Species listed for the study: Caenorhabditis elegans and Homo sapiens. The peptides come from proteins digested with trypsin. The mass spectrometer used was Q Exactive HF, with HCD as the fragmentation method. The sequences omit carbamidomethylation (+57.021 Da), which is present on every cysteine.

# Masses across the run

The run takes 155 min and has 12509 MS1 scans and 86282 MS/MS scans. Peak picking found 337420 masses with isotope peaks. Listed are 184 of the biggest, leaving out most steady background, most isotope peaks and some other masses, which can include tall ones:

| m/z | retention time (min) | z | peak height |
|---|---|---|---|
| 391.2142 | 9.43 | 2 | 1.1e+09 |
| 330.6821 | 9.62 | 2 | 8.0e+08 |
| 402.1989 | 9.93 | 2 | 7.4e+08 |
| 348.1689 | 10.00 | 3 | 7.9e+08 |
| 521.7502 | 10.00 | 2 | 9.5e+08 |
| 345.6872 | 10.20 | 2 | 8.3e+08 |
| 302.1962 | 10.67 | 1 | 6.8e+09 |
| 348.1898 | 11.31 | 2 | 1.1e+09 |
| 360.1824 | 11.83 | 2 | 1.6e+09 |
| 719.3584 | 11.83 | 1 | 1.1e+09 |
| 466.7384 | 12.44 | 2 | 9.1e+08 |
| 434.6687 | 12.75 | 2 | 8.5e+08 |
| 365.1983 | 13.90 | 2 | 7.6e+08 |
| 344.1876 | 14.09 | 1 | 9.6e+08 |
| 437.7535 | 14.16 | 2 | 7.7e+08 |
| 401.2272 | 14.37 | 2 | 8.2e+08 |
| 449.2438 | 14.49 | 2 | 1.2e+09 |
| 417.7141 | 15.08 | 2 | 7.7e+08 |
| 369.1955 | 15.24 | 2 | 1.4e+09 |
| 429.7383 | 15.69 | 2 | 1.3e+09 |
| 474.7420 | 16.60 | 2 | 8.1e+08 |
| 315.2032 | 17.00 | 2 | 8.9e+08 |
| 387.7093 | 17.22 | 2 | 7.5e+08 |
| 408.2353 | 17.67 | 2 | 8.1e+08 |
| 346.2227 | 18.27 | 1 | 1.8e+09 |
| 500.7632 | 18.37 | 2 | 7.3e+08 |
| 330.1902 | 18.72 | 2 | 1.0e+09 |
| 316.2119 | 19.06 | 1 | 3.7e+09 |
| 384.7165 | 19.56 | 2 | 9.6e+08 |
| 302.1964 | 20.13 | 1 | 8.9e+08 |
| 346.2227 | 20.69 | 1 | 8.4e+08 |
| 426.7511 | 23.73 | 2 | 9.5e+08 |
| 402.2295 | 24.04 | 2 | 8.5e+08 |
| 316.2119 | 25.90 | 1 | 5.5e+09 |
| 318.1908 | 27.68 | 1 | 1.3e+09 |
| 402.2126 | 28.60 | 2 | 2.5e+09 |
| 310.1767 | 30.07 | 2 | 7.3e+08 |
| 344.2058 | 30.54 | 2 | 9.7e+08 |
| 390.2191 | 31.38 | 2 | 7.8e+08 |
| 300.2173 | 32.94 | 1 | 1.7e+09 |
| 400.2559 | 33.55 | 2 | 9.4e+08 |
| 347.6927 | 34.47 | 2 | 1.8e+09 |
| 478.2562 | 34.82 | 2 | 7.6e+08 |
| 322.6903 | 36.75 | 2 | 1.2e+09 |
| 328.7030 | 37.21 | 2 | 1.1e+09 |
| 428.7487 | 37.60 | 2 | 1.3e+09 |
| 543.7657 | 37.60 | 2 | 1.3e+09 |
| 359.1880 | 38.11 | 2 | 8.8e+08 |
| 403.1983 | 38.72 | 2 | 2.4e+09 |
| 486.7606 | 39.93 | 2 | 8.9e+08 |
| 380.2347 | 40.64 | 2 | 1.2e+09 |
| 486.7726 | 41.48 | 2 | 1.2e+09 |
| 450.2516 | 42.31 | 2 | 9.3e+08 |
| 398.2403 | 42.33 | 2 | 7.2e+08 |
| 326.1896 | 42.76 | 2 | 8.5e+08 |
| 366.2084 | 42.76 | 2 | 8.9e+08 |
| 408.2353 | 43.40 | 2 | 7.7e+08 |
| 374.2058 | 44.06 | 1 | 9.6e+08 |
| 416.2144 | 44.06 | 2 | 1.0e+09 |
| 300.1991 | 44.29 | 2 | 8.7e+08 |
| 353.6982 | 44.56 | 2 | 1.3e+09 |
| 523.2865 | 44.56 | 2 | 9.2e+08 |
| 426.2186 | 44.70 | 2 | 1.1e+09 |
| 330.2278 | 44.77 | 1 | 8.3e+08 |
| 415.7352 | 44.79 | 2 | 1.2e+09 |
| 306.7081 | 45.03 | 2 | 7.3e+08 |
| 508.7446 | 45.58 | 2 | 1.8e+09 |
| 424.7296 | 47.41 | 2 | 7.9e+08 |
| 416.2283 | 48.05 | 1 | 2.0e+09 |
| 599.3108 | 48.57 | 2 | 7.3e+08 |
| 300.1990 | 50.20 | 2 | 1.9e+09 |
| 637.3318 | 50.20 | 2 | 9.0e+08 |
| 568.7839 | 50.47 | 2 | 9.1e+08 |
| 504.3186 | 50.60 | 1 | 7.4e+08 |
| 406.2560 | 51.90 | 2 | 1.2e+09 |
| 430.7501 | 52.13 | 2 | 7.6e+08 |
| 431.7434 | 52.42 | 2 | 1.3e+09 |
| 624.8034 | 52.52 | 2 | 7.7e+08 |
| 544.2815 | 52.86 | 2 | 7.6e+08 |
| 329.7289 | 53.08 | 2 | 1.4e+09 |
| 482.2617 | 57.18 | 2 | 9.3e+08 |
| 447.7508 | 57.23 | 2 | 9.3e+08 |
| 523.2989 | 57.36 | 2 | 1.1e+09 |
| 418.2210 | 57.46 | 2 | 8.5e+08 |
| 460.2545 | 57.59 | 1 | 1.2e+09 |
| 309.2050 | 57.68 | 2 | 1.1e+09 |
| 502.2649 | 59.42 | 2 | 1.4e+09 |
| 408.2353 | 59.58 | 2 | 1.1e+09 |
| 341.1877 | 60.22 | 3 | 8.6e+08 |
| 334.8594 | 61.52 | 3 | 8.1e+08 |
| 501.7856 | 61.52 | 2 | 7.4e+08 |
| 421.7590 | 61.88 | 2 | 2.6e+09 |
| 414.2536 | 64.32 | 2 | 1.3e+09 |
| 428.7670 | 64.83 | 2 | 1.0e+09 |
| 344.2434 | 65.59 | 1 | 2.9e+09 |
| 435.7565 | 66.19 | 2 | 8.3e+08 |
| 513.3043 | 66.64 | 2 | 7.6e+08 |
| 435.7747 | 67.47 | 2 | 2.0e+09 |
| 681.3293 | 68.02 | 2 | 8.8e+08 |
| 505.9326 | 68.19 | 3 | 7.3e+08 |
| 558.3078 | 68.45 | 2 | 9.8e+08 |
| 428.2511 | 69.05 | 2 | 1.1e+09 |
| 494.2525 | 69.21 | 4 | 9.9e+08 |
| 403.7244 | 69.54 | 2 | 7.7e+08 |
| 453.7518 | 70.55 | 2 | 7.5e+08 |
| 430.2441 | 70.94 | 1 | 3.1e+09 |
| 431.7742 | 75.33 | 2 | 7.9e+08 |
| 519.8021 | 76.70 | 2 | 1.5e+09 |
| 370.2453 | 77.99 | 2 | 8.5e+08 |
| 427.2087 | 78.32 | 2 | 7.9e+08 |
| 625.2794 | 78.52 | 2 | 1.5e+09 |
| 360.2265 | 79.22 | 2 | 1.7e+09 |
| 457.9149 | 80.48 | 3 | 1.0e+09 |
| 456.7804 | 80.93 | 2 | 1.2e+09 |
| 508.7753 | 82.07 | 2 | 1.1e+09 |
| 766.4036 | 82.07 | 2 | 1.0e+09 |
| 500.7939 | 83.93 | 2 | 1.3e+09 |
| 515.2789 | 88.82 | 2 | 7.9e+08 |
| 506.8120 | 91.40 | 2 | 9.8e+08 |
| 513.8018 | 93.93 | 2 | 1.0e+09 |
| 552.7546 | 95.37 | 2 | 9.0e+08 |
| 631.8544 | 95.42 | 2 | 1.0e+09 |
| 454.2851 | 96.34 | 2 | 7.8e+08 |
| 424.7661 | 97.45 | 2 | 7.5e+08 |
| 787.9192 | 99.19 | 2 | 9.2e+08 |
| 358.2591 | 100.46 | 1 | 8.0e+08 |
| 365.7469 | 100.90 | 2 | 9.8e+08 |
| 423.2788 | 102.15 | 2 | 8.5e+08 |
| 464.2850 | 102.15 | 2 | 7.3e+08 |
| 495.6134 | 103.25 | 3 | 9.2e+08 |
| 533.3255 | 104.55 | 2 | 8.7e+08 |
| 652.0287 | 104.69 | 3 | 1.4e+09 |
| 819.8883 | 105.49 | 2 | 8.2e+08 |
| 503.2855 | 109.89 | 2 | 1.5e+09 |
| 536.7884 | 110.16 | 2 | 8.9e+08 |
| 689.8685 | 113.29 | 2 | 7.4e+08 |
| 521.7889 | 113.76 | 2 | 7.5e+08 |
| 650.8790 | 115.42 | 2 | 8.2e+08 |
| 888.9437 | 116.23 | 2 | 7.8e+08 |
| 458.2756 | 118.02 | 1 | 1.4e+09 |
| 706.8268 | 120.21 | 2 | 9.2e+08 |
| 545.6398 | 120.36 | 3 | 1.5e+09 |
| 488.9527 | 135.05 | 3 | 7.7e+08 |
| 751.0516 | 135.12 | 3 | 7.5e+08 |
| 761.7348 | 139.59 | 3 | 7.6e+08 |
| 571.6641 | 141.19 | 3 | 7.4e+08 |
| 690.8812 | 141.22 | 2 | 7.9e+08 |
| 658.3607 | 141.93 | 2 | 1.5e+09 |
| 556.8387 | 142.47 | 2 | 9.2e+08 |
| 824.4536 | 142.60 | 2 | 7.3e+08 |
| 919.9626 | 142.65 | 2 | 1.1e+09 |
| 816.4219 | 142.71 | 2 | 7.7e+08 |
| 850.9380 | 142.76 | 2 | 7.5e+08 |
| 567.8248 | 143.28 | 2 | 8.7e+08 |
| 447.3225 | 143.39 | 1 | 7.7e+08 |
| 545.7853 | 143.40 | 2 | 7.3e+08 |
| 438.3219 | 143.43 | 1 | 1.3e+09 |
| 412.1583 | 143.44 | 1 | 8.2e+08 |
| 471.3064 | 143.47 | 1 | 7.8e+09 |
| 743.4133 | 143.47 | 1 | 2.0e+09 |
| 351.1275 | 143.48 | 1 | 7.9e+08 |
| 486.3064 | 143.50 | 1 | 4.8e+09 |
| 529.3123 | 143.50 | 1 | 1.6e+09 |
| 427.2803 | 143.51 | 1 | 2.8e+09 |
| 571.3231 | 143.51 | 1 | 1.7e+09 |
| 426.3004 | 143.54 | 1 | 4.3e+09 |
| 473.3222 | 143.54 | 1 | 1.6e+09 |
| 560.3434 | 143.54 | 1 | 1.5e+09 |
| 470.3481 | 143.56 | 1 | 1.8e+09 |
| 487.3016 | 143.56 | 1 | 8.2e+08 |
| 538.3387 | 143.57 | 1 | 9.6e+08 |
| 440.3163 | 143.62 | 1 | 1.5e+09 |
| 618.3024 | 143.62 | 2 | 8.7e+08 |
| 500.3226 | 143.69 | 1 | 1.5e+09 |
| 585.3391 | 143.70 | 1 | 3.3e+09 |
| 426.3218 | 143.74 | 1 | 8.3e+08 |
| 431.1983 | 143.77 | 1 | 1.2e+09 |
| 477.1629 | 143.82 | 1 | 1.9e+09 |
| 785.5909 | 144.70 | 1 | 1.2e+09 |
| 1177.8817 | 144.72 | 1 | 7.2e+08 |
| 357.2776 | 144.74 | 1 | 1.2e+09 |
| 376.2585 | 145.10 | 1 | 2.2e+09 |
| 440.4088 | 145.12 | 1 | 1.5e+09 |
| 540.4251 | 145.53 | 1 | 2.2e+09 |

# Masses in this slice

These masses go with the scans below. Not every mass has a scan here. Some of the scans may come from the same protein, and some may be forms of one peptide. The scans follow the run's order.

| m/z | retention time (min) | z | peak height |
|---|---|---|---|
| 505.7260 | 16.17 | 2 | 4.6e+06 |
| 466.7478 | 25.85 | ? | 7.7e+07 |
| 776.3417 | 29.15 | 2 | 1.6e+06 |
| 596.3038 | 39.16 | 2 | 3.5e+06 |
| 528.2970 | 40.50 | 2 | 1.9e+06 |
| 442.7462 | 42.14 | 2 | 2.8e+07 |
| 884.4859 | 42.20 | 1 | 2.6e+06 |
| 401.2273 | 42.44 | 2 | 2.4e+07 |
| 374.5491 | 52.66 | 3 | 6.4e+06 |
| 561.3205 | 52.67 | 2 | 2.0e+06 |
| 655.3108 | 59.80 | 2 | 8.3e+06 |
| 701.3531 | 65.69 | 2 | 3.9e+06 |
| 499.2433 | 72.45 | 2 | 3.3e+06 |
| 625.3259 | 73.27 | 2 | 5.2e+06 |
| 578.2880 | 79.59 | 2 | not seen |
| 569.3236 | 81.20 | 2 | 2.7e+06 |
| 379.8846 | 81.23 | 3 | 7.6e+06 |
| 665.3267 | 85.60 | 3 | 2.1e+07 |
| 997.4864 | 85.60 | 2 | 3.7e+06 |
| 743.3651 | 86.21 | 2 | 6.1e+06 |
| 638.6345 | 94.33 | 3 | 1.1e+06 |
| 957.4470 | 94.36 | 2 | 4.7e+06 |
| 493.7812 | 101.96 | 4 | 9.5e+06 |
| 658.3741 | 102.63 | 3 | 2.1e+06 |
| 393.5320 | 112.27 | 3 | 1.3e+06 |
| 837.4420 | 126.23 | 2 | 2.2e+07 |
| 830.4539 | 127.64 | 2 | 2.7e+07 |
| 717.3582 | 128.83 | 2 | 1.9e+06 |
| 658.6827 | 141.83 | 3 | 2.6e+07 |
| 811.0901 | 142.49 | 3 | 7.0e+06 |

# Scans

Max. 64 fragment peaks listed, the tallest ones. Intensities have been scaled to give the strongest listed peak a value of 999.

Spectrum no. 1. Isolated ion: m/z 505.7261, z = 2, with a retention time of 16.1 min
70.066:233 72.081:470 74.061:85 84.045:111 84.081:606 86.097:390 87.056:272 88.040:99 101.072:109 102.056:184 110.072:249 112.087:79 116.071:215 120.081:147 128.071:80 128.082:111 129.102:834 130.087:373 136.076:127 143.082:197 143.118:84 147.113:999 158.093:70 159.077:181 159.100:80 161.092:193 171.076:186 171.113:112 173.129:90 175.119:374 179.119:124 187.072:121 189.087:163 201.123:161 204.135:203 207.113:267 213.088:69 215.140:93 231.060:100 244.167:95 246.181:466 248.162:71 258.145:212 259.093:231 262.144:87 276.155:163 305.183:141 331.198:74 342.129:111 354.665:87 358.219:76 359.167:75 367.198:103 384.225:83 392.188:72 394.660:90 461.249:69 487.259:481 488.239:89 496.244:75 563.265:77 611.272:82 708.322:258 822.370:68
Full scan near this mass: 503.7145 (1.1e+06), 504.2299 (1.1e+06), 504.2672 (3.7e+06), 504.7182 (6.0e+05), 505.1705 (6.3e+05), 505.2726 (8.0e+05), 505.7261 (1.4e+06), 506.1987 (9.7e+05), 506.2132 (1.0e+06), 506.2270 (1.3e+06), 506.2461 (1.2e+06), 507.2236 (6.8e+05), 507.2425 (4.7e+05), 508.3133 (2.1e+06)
Proposed peptides:
  STNPDEYGK (0.99)
Source protein: Nidogen (nid-1, Q93791)
Fragment ions:
147.113: y1
129.102: y1-H2O
84.081: imm K-NH3
130.087: y1-NH3
87.056: imm N
708.322: y6
70.066: imm P
204.135: y2
161.092: a2
171.076: b2-H2O
102.056: imm E
189.087: b2
136.076: imm Y
342.129: int PDE
84.045: imm E-H2O
367.198: y3
88.040: imm D
354.665: y6^2
74.061: imm T
611.272: y5
496.244: y4
822.370: y7

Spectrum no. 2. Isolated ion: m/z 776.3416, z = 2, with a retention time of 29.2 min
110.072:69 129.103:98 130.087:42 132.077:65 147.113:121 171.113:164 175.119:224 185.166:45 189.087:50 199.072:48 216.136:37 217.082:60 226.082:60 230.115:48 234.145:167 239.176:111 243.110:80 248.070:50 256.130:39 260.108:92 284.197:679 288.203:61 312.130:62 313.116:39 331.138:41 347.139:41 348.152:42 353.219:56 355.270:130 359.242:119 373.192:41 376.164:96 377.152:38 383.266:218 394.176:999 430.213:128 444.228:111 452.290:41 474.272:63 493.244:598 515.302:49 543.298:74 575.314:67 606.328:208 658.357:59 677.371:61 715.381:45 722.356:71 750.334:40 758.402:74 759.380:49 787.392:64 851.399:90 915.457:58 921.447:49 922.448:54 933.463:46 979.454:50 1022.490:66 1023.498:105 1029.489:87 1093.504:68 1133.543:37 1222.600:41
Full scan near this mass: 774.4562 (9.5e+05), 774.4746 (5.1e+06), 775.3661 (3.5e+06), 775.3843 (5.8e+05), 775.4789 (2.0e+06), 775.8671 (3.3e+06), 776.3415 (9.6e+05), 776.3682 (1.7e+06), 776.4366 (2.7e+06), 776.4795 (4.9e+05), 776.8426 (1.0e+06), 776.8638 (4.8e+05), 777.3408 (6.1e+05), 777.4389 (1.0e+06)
Proposed peptides:
  DTNQNQEM[Oxidation]TDAIR (0.90)
Source protein: Tripeptidyl-peptidase 2 (tpp-2, Q09541)
Fragment ions:
175.119: y1
359.242: y3
851.399: y7
722.356: y6
1093.504: y9
575.314: y5
787.392: y7-CH4SO
474.272: y4
288.203: y2
217.082: b2
658.357: y6-CH4SO
915.457: y8-CH4SO
189.087: a2
979.454: y8
199.072: b2-H2O
313.116: b3-H2O

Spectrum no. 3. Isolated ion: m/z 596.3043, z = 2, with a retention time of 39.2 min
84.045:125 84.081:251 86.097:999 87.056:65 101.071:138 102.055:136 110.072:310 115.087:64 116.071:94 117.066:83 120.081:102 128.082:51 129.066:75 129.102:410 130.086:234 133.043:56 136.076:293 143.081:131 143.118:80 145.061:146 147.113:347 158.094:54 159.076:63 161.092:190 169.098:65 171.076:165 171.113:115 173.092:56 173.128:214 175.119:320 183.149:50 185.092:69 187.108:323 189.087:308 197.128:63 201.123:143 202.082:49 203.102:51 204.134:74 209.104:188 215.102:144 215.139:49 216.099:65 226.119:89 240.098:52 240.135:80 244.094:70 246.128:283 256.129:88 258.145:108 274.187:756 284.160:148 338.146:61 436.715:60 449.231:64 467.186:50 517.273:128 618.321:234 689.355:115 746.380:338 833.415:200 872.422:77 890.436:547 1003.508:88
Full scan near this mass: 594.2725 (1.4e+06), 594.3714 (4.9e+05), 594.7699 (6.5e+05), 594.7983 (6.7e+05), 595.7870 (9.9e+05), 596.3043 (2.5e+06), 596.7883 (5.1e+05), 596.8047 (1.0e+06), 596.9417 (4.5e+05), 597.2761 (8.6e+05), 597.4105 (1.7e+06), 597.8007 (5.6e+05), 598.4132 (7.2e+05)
Proposed peptides:
  TSLGSGATGADVR (0.99)
Source protein: PDZ domain-containing protein (lim-8, Q8MNT0)
Fragment ions:
86.097: imm L/I
274.187: y2
890.436: y10
746.380: y8
187.108: int DV-CO
175.119: y1
189.087: b2
618.321: y6
173.128: int SL-CO
833.415: y9
161.092: a2
171.076: b2-H2O
284.160: b3-H2O
145.061: int GS
215.102: int DV
201.123: int SL
101.071: int GA-CO
517.273: y5
171.113: int LG
689.355: y7
258.145: int SLG
1003.508: y11
117.066: int GS-CO
143.118: int LG-CO
240.135: int SLG-H2O
872.422: y10-H2O
129.066: int GA
244.094: int GAD
216.099: int SGA
159.076: int TG
436.715: y10-H2O^2
173.092: int AT
158.094: y1-NH3
202.082: int GSG

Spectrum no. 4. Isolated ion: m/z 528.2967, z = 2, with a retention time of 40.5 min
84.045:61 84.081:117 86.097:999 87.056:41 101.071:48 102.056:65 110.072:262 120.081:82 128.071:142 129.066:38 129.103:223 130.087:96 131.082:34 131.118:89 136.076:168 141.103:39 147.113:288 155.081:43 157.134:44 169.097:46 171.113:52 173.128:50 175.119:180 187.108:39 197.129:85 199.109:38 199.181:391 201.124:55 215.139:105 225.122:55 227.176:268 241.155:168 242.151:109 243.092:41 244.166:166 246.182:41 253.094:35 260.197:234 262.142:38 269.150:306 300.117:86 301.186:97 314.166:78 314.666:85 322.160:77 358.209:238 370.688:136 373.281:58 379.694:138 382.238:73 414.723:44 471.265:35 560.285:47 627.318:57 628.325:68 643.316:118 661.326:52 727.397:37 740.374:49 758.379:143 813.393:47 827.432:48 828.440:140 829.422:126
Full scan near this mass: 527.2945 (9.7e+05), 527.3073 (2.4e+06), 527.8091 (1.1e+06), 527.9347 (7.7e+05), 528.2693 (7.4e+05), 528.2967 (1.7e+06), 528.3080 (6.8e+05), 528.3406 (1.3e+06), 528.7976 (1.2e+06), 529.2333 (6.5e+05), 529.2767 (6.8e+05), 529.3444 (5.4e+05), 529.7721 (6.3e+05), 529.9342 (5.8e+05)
Proposed peptides:
  ILAPTSNSPR (0.99)
Source protein: CCR4-NOT transcription complex subunit 4 (ntl-4, W6RTE4)
Fragment ions:
86.097: imm L/I
199.181: a2
227.176: b2
175.119: y1
758.379: y7
379.694: y7^2
370.688: y7-H2O^2
829.422: y8
643.316: y6-H2O
322.160: y6-H2O^2
661.326: y6
740.374: y7-H2O
560.285: y5
87.056: imm N

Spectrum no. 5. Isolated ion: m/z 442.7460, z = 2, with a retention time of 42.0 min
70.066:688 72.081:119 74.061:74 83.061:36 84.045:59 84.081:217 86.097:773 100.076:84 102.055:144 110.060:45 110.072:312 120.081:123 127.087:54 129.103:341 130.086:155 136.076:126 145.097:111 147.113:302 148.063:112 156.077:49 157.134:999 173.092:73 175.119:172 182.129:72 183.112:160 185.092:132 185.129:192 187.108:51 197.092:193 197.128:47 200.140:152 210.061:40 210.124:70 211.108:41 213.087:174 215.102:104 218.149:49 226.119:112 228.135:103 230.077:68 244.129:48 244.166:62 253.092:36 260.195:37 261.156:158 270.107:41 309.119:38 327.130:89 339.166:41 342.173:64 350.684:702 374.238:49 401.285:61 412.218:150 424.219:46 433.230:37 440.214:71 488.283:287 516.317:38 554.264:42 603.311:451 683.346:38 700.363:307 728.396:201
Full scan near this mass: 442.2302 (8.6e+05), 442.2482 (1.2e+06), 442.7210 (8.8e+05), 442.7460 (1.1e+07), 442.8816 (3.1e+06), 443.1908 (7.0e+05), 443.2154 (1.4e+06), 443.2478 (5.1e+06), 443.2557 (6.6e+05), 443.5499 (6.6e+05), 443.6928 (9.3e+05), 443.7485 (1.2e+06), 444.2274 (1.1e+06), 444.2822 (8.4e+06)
Proposed peptides:
  ALPDGGLNK (0.99)
Source protein: Epoxide hydrolase (CELE_W01A11.1, Q23068)
Fragment ions:
157.134: a2
86.097: imm L/I
350.684: y7^2
70.066: imm P
603.311: y6
129.103: y1-H2O
700.363: y7
147.113: y1
488.283: y5
84.081: imm K-NH3
185.129: b2
213.087: int PD
261.156: y2
130.086: y1-NH3
200.140: int LN-CO
185.092: int PD-CO
228.135: int LN
327.130: int PDGG
440.214: int PDGGL
230.077: int DGG
342.173: y7-NH3^2
374.238: y3
244.129: y2-NH3
270.107: int PDG

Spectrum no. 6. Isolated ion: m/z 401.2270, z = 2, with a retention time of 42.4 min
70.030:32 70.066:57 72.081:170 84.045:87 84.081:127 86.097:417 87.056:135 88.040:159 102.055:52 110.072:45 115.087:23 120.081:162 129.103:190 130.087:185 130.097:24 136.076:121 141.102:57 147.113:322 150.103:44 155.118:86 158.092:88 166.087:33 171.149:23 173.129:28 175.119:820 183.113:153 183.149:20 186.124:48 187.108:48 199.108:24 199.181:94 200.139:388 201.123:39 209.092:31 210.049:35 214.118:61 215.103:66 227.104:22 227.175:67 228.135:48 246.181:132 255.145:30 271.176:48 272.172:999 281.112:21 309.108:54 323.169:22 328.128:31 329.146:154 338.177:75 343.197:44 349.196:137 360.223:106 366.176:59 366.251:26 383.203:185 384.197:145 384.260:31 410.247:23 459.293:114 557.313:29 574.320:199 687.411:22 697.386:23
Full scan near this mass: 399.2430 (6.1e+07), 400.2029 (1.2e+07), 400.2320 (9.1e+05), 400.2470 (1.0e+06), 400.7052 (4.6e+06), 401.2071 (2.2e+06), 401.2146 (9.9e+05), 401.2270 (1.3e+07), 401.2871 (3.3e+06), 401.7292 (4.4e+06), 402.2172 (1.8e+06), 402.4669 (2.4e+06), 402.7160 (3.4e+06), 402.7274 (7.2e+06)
Proposed peptides: no peptide assigned

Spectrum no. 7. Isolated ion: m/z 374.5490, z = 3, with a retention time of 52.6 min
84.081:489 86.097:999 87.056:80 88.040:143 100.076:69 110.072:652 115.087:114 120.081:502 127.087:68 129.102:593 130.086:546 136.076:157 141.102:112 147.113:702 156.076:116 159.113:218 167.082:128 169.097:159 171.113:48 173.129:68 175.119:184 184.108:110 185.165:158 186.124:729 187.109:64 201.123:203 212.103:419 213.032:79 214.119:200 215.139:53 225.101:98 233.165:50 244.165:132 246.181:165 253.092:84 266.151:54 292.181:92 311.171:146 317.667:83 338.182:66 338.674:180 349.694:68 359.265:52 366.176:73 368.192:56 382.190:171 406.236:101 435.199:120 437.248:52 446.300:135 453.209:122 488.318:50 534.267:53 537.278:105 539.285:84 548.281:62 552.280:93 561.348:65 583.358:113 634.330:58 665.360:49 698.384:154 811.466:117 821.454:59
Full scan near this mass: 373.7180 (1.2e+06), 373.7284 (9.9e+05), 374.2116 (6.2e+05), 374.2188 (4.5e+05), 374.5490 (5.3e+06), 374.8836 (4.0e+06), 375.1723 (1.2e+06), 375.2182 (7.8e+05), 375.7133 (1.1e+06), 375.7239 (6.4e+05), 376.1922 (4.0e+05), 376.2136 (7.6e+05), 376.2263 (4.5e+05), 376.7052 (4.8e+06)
Proposed peptides:
  PNVIDHSLVK (0.99)
Source protein: Calponin-homology (CH) domain-containing protein (plst-1, U4PMA7)
Fragment ions:
86.097: imm L/I
186.124: int NV-CO
147.113: y1
110.072: imm H
129.102: y1-H2O
130.086: y1-NH3
84.081: imm K-NH3
212.103: b2
201.123: int SL
214.119: int NV
338.674: b6^2
382.190: b7^2
246.181: y2
698.384: y6
311.171: b3
88.040: imm D
446.300: y4
453.209: int IDHS
811.466: y7
583.358: y5
184.108: a2
406.236: y7^2
292.181: y5^2
253.092: int DH
539.285: b5
87.056: imm N
366.176: int IDH
173.129: int SL-CO
349.694: y6^2
338.182: int HSL
215.139: y4-NH3^2
437.248: int HSLV
359.265: y3

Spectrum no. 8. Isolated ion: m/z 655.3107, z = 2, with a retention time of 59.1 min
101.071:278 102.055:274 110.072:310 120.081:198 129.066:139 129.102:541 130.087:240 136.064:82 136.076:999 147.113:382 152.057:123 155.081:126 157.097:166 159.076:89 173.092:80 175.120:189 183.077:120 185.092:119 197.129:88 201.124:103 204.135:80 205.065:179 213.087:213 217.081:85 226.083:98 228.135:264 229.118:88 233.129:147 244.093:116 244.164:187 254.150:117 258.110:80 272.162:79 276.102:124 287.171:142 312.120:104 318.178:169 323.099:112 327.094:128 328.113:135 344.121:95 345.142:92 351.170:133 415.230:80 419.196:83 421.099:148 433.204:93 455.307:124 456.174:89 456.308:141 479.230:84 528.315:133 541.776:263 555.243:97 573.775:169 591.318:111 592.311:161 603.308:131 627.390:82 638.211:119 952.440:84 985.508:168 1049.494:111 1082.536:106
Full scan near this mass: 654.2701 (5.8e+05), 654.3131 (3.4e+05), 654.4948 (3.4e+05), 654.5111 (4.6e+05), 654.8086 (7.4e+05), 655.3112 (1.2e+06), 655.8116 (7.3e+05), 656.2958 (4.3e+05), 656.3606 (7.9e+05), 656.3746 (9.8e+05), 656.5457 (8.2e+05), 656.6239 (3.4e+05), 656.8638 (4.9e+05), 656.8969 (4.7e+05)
Proposed peptides:
  YPDDQVLQGM[Oxidation]K (0.99)
Source protein: Tripeptidyl-peptidase 2 (tpp-2, Q09541)
Fragment ions:
136.076: imm Y
129.102: y1-H2O
147.113: y1
101.071: imm Q
541.776: y10-CH4SO^2
130.087: y1-NH3
573.775: y10^2
592.311: y5
233.129: a2
287.171: y3-CH4SO
328.113: int PDD
351.170: y3
528.315: y5-CH4SO
1049.494: y9
555.243: int PDDQV
456.174: int PDDQ
479.230: y4
415.230: y4-CH4SO

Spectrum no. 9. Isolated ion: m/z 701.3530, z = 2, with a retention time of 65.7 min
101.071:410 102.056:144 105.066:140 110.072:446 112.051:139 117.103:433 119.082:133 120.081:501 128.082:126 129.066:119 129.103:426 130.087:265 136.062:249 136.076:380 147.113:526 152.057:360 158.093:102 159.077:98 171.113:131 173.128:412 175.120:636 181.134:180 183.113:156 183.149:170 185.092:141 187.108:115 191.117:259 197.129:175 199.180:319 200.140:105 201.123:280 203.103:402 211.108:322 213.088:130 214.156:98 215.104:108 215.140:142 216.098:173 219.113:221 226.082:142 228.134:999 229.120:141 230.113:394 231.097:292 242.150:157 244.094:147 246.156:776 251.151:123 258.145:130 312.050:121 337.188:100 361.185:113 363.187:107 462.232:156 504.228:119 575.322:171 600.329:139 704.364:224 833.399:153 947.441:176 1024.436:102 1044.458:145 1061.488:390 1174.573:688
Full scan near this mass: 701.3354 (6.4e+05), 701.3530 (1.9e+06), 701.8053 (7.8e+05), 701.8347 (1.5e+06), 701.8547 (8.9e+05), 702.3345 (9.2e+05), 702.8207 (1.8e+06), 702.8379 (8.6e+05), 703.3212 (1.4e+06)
Proposed peptides:
  VQLNNEELTDAR (0.99)
Source protein: Leucine-rich PPR motif-containing protein, mitochondrial (mma-1, Q17974)
Fragment ions:
228.134: b2
246.156: y2
1174.573: y10
175.120: y1
101.071: imm Q
1061.488: y9
211.108: b2-NH3
704.364: y6
947.441: y8
575.322: y5
462.232: y4
833.399: y7
1044.458: y9-NH3
102.056: imm E
361.185: y3
200.140: a2
158.093: y1-NH3

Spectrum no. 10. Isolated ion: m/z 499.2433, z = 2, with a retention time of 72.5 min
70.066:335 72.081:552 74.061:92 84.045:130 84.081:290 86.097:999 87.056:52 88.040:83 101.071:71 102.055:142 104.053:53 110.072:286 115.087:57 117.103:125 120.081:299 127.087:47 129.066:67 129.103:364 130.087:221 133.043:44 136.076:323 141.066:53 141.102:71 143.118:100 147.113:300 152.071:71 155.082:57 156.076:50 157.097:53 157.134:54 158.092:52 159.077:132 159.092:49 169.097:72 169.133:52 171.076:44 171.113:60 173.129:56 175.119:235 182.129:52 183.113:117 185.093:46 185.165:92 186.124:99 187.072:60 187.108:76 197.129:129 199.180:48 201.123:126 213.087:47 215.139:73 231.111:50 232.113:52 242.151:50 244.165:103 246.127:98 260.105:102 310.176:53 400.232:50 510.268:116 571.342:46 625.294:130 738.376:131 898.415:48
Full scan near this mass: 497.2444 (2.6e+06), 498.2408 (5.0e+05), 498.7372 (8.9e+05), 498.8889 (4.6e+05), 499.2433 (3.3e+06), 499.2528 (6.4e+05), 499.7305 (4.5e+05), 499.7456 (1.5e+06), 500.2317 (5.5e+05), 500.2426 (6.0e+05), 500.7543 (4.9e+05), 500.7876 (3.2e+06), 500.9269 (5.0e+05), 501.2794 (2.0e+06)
Proposed peptides:
  VCIDTSFR (0.99)
Source protein: Tripeptidyl-peptidase 2 (tpp-2, Q09541)
Fragment ions:
86.097: imm L/I
72.081: imm V
120.081: imm F
175.119: y1
738.376: y6
625.294: y5
510.268: y4
260.105: b2
74.061: imm T
88.040: imm D
232.113: a2
158.092: y1-NH3
898.415: y7
133.043: imm C(cam)

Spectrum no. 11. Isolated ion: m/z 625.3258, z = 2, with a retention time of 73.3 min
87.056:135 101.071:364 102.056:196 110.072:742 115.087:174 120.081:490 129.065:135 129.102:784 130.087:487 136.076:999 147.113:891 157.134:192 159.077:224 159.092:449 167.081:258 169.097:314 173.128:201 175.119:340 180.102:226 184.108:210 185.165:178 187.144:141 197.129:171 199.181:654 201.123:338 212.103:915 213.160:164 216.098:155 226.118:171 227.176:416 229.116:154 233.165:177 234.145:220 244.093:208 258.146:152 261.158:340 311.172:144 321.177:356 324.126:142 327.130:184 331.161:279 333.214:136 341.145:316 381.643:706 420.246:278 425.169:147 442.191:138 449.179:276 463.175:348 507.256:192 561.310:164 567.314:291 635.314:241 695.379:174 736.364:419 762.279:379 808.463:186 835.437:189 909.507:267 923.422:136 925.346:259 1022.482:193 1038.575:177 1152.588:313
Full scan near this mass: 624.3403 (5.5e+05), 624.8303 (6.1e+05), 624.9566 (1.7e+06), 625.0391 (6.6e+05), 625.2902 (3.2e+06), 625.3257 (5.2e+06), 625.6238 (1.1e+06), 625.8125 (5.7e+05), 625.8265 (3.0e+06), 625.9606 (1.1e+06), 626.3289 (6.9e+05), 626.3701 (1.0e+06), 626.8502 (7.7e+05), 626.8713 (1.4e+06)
Proposed peptides:
  PNETLQFSSVK (0.99)
Source protein: Tripeptidyl-peptidase 2 (tpp-2, Q09541)
Fragment ions:
212.103: b2
147.113: y1
129.102: y1-H2O
120.081: imm F
130.087: y1-NH3
101.071: imm Q
341.145: b3
1152.588: y10
567.314: y5
420.246: y4
909.507: y8
184.108: a2
102.056: imm E
808.463: y7
695.379: y6
425.169: b4-NH3
442.191: b4
333.214: y3
87.056: imm N

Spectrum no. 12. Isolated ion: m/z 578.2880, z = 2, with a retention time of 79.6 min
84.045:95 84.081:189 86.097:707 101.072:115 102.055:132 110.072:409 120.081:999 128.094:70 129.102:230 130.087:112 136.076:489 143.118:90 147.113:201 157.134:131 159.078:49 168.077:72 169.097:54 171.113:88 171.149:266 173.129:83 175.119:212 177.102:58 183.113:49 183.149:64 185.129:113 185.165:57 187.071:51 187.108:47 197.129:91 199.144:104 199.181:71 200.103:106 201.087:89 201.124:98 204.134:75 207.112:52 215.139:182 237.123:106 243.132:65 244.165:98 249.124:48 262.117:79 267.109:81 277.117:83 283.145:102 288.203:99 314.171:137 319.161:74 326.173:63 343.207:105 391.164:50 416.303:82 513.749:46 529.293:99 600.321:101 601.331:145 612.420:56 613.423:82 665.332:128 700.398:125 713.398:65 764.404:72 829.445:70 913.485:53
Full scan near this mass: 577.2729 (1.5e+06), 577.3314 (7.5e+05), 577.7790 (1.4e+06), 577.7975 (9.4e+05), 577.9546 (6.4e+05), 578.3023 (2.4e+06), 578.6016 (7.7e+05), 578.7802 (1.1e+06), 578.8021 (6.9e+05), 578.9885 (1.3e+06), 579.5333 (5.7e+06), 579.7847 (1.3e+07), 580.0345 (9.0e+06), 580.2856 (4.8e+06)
Proposed peptides:
  GGFEVTEM[Oxidation]IR selected as M+1 (0.40)
  anything else (0.60)
Source protein: Leucine-rich PPR motif-containing protein, mitochondrial (mma-1, Q17974), if the peptide is right
Fragment ions:
120.081: imm F
86.097: imm L/I
175.119: y1
601.331: y5-CH4SO
102.055: imm E
665.332: y5
700.398: y6-CH4SO
288.203: y2
84.045: imm E-H2O
262.117: b3
764.404: y6
829.445: y7-CH4SO
391.164: b4

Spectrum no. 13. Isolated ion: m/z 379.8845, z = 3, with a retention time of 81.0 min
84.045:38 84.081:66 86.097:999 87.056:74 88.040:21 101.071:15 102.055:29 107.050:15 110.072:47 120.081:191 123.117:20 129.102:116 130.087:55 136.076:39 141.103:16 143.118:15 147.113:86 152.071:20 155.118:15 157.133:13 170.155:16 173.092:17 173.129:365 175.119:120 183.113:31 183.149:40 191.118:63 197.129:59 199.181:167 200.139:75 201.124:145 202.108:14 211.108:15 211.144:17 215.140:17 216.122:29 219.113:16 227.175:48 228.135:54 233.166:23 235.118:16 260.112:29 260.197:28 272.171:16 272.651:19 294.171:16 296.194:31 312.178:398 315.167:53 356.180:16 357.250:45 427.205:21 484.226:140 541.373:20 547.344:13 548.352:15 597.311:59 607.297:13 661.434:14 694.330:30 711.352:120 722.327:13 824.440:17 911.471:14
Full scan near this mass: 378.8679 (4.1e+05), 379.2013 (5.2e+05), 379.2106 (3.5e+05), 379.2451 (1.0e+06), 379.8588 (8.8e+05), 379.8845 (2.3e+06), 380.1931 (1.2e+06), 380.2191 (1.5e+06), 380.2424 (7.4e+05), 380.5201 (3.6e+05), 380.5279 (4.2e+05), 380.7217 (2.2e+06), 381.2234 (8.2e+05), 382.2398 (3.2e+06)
Proposed peptides:
  ILSLNIGDHR (0.99)
Source protein: Tripeptidyl-peptidase 2 (tpp-2, Q09541)
Fragment ions:
86.097: imm L/I
312.178: y2
173.129: int LS-CO
199.181: a2
201.124: int LS
484.226: y4
175.119: y1
711.352: y6
200.139: int LN-CO
87.056: imm N
597.311: y5
228.135: int LN
315.167: int SLN
227.175: b2
110.072: imm H
296.194: b3-H2O
183.113: int LS-H2O
694.330: y6-NH3
88.040: imm D
427.205: y3
824.440: y7
356.180: y6^2
911.471: y8

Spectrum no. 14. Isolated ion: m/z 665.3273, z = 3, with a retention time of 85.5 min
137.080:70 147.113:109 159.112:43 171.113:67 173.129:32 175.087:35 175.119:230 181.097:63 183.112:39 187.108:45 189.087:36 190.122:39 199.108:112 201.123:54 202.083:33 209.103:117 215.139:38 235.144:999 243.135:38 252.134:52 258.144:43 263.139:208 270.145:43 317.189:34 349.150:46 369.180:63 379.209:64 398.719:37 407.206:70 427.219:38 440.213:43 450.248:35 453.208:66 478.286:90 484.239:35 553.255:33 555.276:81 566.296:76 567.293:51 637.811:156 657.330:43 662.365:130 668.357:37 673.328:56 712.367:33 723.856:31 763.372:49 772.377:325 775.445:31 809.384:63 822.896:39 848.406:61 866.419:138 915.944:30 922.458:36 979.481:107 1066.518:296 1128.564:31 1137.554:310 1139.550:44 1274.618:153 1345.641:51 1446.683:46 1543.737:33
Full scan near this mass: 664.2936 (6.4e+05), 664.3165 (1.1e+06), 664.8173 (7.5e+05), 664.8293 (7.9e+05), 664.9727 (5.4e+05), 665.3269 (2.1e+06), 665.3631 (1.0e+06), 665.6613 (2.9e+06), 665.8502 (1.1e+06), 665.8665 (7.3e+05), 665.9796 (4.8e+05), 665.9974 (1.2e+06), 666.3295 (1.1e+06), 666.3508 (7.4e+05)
Proposed peptides:
  YVSTPTAHASGLNELYDR (0.99)
Source protein: Epoxide hydrolase (CELE_W01A11.1, Q23068)
Fragment ions:
235.144: a2
772.377: y14^2
1137.554: y10
1066.518: y9
175.119: y1
263.139: b2
637.811: y11^2
1274.618: y11
866.419: y16^2
209.103: int AH
199.108: int TP
979.481: y8
566.296: y4
407.206: int PTAH
171.113: int GL
453.208: y3
809.384: y6
181.097: int TP-H2O
673.328: y12^2
252.134: int PTA-H2O
1345.641: y12
763.372: y14-H2O^2
1446.683: y13
187.108: int VS
270.145: int PTA
258.144: int SGL
159.112: int VS-CO
822.896: y15^2
243.135: int EL
215.139: int EL-CO
189.087: int ST
922.458: y7
1543.737: y14
723.856: y13^2
915.944: y17^2

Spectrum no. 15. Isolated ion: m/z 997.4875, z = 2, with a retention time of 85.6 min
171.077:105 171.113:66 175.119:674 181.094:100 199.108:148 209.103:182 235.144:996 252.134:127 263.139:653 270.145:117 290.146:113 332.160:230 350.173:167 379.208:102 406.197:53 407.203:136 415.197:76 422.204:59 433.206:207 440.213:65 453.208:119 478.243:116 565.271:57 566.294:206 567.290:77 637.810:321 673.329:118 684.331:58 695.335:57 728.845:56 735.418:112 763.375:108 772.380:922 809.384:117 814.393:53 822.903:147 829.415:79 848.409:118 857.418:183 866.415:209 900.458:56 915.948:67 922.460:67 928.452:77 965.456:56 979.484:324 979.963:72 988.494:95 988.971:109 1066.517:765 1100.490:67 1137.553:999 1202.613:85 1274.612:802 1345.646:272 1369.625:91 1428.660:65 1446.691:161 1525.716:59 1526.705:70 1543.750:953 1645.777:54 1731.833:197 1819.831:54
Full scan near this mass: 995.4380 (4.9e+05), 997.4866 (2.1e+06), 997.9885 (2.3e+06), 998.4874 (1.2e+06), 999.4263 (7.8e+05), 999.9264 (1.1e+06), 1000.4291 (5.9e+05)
The same neutral mass as scan 14, in a different charge state and at about the same time. Shared peaks include scan 14's y12, y12^2, y13, y14, y14^2, y15^2, y16^2 and y17^2.
Proposed peptides:
  YVSTPTAHASGLNELYDR (0.99)
Source protein: Epoxide hydrolase (CELE_W01A11.1, Q23068)
Fragment ions:
1137.553: y10
235.144: a2
1543.750: y14
772.380: y14^2
1274.612: y11
1066.517: y9
175.119: y1
263.139: b2
979.484: y8
637.810: y11^2
1345.646: y12
332.160: b3-H2O
866.415: y16^2
433.206: b4-H2O
566.294: y4
1731.833: y16
857.418: b8
209.103: int AH
350.173: b3
1446.691: y13
199.108: int TP
822.903: y15^2
407.203: int PTAH
252.134: int PTA-H2O
453.208: y3
673.329: y12^2
809.384: y6
270.145: int PTA
478.243: int PTAHA
290.146: y2
988.971: precursor-NH3^2
763.375: y14-H2O^2
829.415: a8
928.452: b9
915.948: y17^2
922.460: y7
171.113: int GL
565.271: int PTAHAS
695.335: y5
900.458: a9
1819.831: b17
406.197: int ELY
814.393: y15-NH3^2

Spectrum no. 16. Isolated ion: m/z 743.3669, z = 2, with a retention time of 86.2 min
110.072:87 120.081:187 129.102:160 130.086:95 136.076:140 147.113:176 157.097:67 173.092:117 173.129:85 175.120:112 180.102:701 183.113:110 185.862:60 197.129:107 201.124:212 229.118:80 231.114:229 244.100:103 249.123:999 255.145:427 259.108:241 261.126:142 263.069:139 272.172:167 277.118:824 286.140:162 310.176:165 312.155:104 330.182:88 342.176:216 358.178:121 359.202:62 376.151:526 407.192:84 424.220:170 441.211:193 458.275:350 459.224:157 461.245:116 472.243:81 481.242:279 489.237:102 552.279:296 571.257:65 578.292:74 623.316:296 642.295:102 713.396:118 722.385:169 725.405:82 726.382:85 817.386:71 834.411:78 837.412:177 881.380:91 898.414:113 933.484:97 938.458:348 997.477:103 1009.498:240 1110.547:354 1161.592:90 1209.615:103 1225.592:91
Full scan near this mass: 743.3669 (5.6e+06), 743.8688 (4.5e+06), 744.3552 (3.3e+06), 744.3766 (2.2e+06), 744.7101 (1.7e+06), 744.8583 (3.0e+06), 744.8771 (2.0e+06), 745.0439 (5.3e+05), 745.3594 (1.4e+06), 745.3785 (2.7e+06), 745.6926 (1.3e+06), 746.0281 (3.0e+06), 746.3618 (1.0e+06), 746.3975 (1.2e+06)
Proposed peptides:
  EFVTATDVAAGNYK (0.99)
Source protein: Calponin-homology (CH) domain-containing protein (plst-1, U4PMA7)
Fragment ions:
249.123: a2
277.118: b2
1110.547: y11
938.458: y9
623.316: y6
552.279: y5
481.242: y4
259.108: b2-H2O
1009.498: y10
201.124: int VT
120.081: imm F
837.412: y8
147.113: y1
424.220: y3
722.385: y7
310.176: y2
286.140: int DVA
129.102: y1-H2O
459.224: b4-H2O
136.076: imm Y
358.178: b3-H2O
173.092: int TA
183.113: int VT-H2O
1209.615: y12
130.086: y1-NH3
173.129: int VT-CO
407.192: y3-NH3

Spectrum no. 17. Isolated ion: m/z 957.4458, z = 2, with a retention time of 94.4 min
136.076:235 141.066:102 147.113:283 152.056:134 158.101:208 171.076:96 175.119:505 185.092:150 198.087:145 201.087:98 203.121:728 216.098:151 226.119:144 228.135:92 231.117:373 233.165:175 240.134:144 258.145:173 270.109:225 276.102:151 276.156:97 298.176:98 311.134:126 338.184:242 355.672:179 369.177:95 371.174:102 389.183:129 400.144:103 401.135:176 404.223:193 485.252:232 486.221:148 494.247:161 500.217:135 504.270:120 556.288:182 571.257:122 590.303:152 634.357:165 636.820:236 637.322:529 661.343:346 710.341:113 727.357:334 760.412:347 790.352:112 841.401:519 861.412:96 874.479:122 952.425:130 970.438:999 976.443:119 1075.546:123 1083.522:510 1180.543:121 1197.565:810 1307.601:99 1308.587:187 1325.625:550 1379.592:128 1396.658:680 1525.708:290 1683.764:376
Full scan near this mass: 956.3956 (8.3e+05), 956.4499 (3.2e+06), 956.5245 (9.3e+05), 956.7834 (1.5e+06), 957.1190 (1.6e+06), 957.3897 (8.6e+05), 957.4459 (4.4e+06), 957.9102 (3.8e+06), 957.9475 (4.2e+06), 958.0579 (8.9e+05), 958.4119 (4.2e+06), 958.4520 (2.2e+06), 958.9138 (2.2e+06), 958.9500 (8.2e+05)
Proposed peptides:
  MVGTEAQNIENGNAFYR (0.99)
Source protein: Globin-like protein (glb-1, P30627)
Fragment ions:
970.438: y8
1197.565: y10
203.121: a2
1396.658: y12
1325.625: y11
841.401: y7
1083.522: y9
175.119: y1
1683.764: y15
231.117: b2
727.357: y6
1525.708: y13
338.184: y2
136.076: imm Y
485.252: y3
1308.587: y11-NH3
556.288: y4
258.145: int VGT
240.134: int VGT-H2O
500.217: b5-H2O
952.425: y8-H2O
389.183: b4
571.257: b6-H2O
1180.543: y10-NH3
371.174: b4-H2O
1307.601: y11-H2O
201.087: int EA
228.135: int NI

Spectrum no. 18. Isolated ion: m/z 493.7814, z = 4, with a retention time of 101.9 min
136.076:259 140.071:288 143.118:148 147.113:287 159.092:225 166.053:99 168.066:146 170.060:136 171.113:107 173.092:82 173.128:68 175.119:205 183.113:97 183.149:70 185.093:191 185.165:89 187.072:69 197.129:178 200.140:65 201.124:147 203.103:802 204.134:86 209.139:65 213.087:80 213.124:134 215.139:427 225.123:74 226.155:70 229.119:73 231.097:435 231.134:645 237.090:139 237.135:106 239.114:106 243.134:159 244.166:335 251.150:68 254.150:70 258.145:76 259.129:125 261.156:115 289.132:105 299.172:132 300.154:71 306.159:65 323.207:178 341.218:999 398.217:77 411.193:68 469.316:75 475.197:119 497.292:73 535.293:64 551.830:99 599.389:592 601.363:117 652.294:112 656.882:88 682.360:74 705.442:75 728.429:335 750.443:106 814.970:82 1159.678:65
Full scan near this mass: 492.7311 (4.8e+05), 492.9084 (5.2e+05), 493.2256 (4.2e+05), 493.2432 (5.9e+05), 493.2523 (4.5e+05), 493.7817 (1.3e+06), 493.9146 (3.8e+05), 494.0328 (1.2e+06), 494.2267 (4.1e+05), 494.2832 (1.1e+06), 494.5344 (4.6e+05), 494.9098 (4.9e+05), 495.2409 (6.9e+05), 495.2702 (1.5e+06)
Proposed peptides:
  TEIEGLQVHFLHVKPPK (0.99)
Source protein: Epoxide hydrolase (CELE_W01A11.1, Q23068)
Fragment ions:
341.218: y3
203.103: a2
231.097: b2
244.166: y2
147.113: y1
323.207: y3-H2O
299.172: int GLQ
601.363: y10^2
171.113: y3^2
750.443: y13^2
551.830: y9^2
656.882: y11-NH3^2
814.970: y14^2
213.087: b2-H2O
398.217: int HFL
705.442: y6
469.316: y4
300.154: int IEG
226.155: y2-H2O

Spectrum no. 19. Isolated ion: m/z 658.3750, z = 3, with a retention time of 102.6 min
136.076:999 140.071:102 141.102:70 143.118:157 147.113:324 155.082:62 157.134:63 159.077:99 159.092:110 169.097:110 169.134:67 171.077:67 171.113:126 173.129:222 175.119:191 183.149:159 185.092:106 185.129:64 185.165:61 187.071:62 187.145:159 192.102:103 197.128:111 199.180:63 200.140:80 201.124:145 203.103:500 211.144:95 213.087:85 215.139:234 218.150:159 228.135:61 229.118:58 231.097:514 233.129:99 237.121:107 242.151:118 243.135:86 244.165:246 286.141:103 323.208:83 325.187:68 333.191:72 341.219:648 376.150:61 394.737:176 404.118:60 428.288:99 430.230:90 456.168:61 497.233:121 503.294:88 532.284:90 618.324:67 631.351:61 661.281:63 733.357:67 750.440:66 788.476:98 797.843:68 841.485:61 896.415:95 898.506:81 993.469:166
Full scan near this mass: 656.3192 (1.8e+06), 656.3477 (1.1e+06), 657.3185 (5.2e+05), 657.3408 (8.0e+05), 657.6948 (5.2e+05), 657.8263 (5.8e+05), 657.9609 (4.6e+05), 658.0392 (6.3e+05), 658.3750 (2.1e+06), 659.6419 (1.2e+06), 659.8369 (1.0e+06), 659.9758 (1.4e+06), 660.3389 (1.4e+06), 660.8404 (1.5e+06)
Proposed peptides:
  TEIEGLQVHFLHVKPPK selected as M+1 (0.65)
  anything else (0.35)
Source protein: Epoxide hydrolase (CELE_W01A11.1, Q23068), if the peptide is right
Fragment ions:
341.219: y3
231.097: b2
203.103: a2
147.113: y1
244.165: y2
171.113: y3^2
213.087: b2-H2O
323.208: y3-H2O
750.440: y13^2

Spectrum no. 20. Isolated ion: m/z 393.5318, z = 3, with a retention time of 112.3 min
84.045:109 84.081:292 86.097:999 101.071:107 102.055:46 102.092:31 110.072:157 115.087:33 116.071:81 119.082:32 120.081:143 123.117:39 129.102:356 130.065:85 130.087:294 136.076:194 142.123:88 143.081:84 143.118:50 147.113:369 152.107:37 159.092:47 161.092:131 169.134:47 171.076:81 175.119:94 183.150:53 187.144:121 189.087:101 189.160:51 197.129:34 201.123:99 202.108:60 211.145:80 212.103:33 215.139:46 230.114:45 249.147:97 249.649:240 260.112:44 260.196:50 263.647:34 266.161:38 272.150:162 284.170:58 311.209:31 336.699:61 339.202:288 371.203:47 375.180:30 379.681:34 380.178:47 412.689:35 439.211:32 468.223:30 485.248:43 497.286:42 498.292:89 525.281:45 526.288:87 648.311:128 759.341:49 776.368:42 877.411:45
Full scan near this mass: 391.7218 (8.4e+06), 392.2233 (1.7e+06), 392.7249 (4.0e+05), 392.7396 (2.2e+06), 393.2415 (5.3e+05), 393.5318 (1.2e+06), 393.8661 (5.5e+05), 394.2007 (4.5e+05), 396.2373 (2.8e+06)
Proposed peptides:
  STLQM[Oxidation]AQQQK (0.25)
  ITNTDVDCLK (0.20)
  anything else (0.55)
More than one peptide fits the precursor and some of the fragments.
Source protein: PDZ domain-containing protein (lim-8, Q8MNT0), if the peptide is right
Fragment ions (first sequence):
86.097: imm L/I
147.113: y1
129.102: y1-H2O
130.087: y1-NH3
84.081: imm K-NH3
161.092: a2
648.311: b6
84.045: imm Q-NH3
101.071: imm Q
189.087: b2
171.076: b2-H2O
759.341: b7-NH3
877.411: y7
776.368: b7
439.211: y7^2
375.180: y6^2

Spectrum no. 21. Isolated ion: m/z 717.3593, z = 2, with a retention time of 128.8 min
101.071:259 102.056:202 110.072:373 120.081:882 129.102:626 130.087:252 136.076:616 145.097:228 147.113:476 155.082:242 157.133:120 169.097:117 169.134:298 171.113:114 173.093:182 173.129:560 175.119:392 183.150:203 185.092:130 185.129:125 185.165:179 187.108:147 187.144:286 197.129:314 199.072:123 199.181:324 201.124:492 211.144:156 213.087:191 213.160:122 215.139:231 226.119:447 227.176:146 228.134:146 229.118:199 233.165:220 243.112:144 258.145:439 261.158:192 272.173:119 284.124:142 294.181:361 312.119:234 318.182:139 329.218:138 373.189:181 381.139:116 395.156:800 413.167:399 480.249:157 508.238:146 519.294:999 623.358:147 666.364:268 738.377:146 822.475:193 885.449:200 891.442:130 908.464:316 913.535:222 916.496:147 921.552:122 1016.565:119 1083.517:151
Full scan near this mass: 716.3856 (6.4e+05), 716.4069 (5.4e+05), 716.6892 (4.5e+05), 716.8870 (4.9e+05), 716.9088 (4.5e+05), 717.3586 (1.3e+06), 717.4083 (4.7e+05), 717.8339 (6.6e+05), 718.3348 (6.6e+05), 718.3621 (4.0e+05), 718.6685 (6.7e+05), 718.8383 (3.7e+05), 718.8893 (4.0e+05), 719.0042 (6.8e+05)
Proposed peptides:
  [Gln->pyro-Glu]-QEATINQFPQFK (0.99)
Source protein: Epoxide hydrolase (CELE_W01A11.1, Q23068)
Fragment ions:
519.294: y4
120.081: imm F
395.156: b4-H2O
129.102: y1-H2O
147.113: y1
413.167: b4
294.181: y2
908.464: y7
666.364: y5
101.071: imm Q
130.087: y1-NH3
312.119: b3
102.056: imm E
213.087: a2
373.189: int QFP
508.238: b5-H2O
284.124: a3
891.442: y7-NH3

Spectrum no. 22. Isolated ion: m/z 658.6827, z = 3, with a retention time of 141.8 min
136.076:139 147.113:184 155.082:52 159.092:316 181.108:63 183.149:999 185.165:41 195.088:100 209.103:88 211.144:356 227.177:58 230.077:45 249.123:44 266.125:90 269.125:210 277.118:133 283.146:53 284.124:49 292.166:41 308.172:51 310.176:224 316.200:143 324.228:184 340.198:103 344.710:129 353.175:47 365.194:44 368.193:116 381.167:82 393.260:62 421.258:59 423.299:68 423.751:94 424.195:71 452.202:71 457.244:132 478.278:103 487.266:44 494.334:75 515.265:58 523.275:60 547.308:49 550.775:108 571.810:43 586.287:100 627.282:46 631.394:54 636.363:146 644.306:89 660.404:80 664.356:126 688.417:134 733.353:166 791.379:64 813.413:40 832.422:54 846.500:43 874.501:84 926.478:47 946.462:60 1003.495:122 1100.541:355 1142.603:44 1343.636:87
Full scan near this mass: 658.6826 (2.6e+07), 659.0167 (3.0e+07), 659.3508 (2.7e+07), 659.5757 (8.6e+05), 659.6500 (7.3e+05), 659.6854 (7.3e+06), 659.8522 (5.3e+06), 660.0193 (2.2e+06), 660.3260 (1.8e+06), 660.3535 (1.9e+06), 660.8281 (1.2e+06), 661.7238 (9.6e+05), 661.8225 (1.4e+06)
Proposed peptides:
  PILVAHGWPGNVFEFYK (0.99)
Source protein: Epoxide hydrolase (CELE_W01A11.1, Q23068)
Fragment ions:
183.149: a2
211.144: b2
1100.541: y9
159.092: imm W
310.176: y2
269.125: int PGN
147.113: y1
324.228: b3
733.353: y5
316.200: b6^2
136.076: imm Y
688.417: b7
277.118: int FE
457.244: y3
344.710: b7^2
1003.495: y8
368.193: int PGNV
550.775: y9^2
195.088: int HG
586.287: y4
266.125: int AHG
644.306: int PGNVFE
209.103: int AH
1343.636: y11
874.501: b8
381.167: int HGW
494.334: b5
452.202: int AHGW
423.299: b4
181.108: int AH-CO
946.462: y7
421.258: int LVAH
227.177: int IL
515.265: int PGNVF
631.394: b6
832.422: y6
155.082: int PG
308.172: int VAH
249.123: int FE-CO
1142.603: b11
365.194: int VAHG
846.500: a8
571.810: b11^2
292.166: y2-H2O

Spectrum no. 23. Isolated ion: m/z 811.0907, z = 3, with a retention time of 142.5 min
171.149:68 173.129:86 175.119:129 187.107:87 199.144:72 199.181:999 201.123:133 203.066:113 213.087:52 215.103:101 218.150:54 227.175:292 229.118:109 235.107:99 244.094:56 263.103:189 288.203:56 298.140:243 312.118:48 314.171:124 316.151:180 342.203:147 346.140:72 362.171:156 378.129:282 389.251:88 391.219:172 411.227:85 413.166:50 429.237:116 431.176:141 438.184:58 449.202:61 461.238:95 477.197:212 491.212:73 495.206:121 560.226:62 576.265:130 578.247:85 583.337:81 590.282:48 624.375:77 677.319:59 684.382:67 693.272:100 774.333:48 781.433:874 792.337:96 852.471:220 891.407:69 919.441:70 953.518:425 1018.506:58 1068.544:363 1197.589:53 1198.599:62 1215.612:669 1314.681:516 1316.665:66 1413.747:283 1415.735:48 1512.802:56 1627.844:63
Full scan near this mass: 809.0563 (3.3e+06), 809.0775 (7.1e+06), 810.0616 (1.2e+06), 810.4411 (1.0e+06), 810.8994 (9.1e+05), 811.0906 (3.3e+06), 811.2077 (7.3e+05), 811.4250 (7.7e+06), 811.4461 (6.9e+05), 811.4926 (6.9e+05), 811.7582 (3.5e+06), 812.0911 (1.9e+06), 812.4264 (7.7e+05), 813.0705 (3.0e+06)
Proposed peptides:
  LIDSLDFDVVVFDTAPTGHTLR (0.99)
Source protein: ATPase asna-1 (asna-1, P30632)
Fragment ions:
199.181: a2
781.433: y7
1215.612: y11
1314.681: y12
953.518: y9
1068.544: y10
227.175: b2
1413.747: y13
378.129: int DFD
298.140: int IDS-H2O
852.471: y8
477.197: int DFDV
263.103: int DF
316.151: int IDS
391.219: y7^2
362.171: int FDV
342.203: b3
431.176: int DSLD
201.123: int SL
175.119: y1
314.171: int DVV
429.237: b4
203.066: int DS
229.118: int ID
215.103: int DV
235.107: int DF-CO
461.238: int FDVV
389.251: y3
187.107: int DV-CO
173.129: int SL-CO
411.227: b4-H2O
583.337: y5
491.212: int LDFD
199.144: int VV
919.441: b8
171.149: int VV-CO
684.382: y6
1627.844: y15
1018.506: b9
288.203: y2

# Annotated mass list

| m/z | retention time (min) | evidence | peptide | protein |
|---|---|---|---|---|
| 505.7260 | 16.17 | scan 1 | STNPDEYGK | nid-1 |
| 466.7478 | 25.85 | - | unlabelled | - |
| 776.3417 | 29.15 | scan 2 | DTNQNQEM[Oxidation]TDAIR | tpp-2 |
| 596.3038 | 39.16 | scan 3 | TSLGSGATGADVR | lim-8 |
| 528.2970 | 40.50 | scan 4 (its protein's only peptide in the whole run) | ILAPTSNSPR | ntl-4 (rests on one peptide) |
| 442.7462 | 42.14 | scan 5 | ALPDGGLNK | Epoxide hydrolase (Q23068) |
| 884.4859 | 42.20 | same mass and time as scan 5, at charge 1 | ALPDGGLNK | Epoxide hydrolase (Q23068) |
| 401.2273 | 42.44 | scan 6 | unlabelled | - |
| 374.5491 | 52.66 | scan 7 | PNVIDHSLVK | plst-1 |
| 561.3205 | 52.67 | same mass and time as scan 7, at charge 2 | PNVIDHSLVK | plst-1 |
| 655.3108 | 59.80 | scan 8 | YPDDQVLQGM[Oxidation]K | tpp-2 |
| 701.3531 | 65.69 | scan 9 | VQLNNEELTDAR | mma-1 |
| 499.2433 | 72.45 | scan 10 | VCIDTSFR | tpp-2 |
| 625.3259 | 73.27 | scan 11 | PNETLQFSSVK | tpp-2 |
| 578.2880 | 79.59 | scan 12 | GGFEVTEM[Oxidation]IR selected as M+1 (only a guess) | mma-1, if the peptide is right |
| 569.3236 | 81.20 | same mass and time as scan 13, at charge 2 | ILSLNIGDHR | tpp-2 |
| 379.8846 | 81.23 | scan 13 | ILSLNIGDHR | tpp-2 |
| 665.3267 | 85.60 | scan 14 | YVSTPTAHASGLNELYDR | Epoxide hydrolase (Q23068) |
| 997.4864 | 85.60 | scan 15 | YVSTPTAHASGLNELYDR | Epoxide hydrolase (Q23068) |
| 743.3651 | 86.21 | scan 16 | EFVTATDVAAGNYK | plst-1 |
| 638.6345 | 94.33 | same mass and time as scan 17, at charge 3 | MVGTEAQNIENGNAFYR | glb-1 |
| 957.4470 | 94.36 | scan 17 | MVGTEAQNIENGNAFYR | glb-1 |
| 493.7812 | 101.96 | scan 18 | TEIEGLQVHFLHVKPPK | Epoxide hydrolase (Q23068) |
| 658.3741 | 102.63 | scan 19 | TEIEGLQVHFLHVKPPK selected as M+1 (uncertain) | Epoxide hydrolase (Q23068), if the peptide is right |
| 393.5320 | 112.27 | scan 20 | STLQM[Oxidation]AQQQK (only a guess) | lim-8, if the peptide is right |
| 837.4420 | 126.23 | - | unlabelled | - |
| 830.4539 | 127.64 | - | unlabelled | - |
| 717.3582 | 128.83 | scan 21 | [Gln->pyro-Glu]-QEATINQFPQFK | Epoxide hydrolase (Q23068) |
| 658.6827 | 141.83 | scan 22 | PILVAHGWPGNVFEFYK | Epoxide hydrolase (Q23068) |
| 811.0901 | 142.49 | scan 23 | LIDSLDFDVVVFDTAPTGHTLR | asna-1 |

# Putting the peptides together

- Scans 2, 8, 10, 11 and 13: 5 peptides of Tripeptidyl-peptidase 2 (tpp-2, Q09541). These scans cover residues 258-265, 341-350, 950-960, 1071-1083 and 1153-1163 of its 1374 residues.
- Scans 5, 14, 15, 18, 21 and 22: 5 peptides of Epoxide hydrolase (CELE_W01A11.1, Q23068). These scans cover residues 109-137, 144-160, 340-348 and 391-408 of its 452 residues. Scan 19 may belong here too.
- Scans 7 and 16: 2 peptides of Calponin-homology (CH) domain-containing protein (plst-1, U4PMA7). These scans cover residues 72-85 and 288-297 of its 370 residues.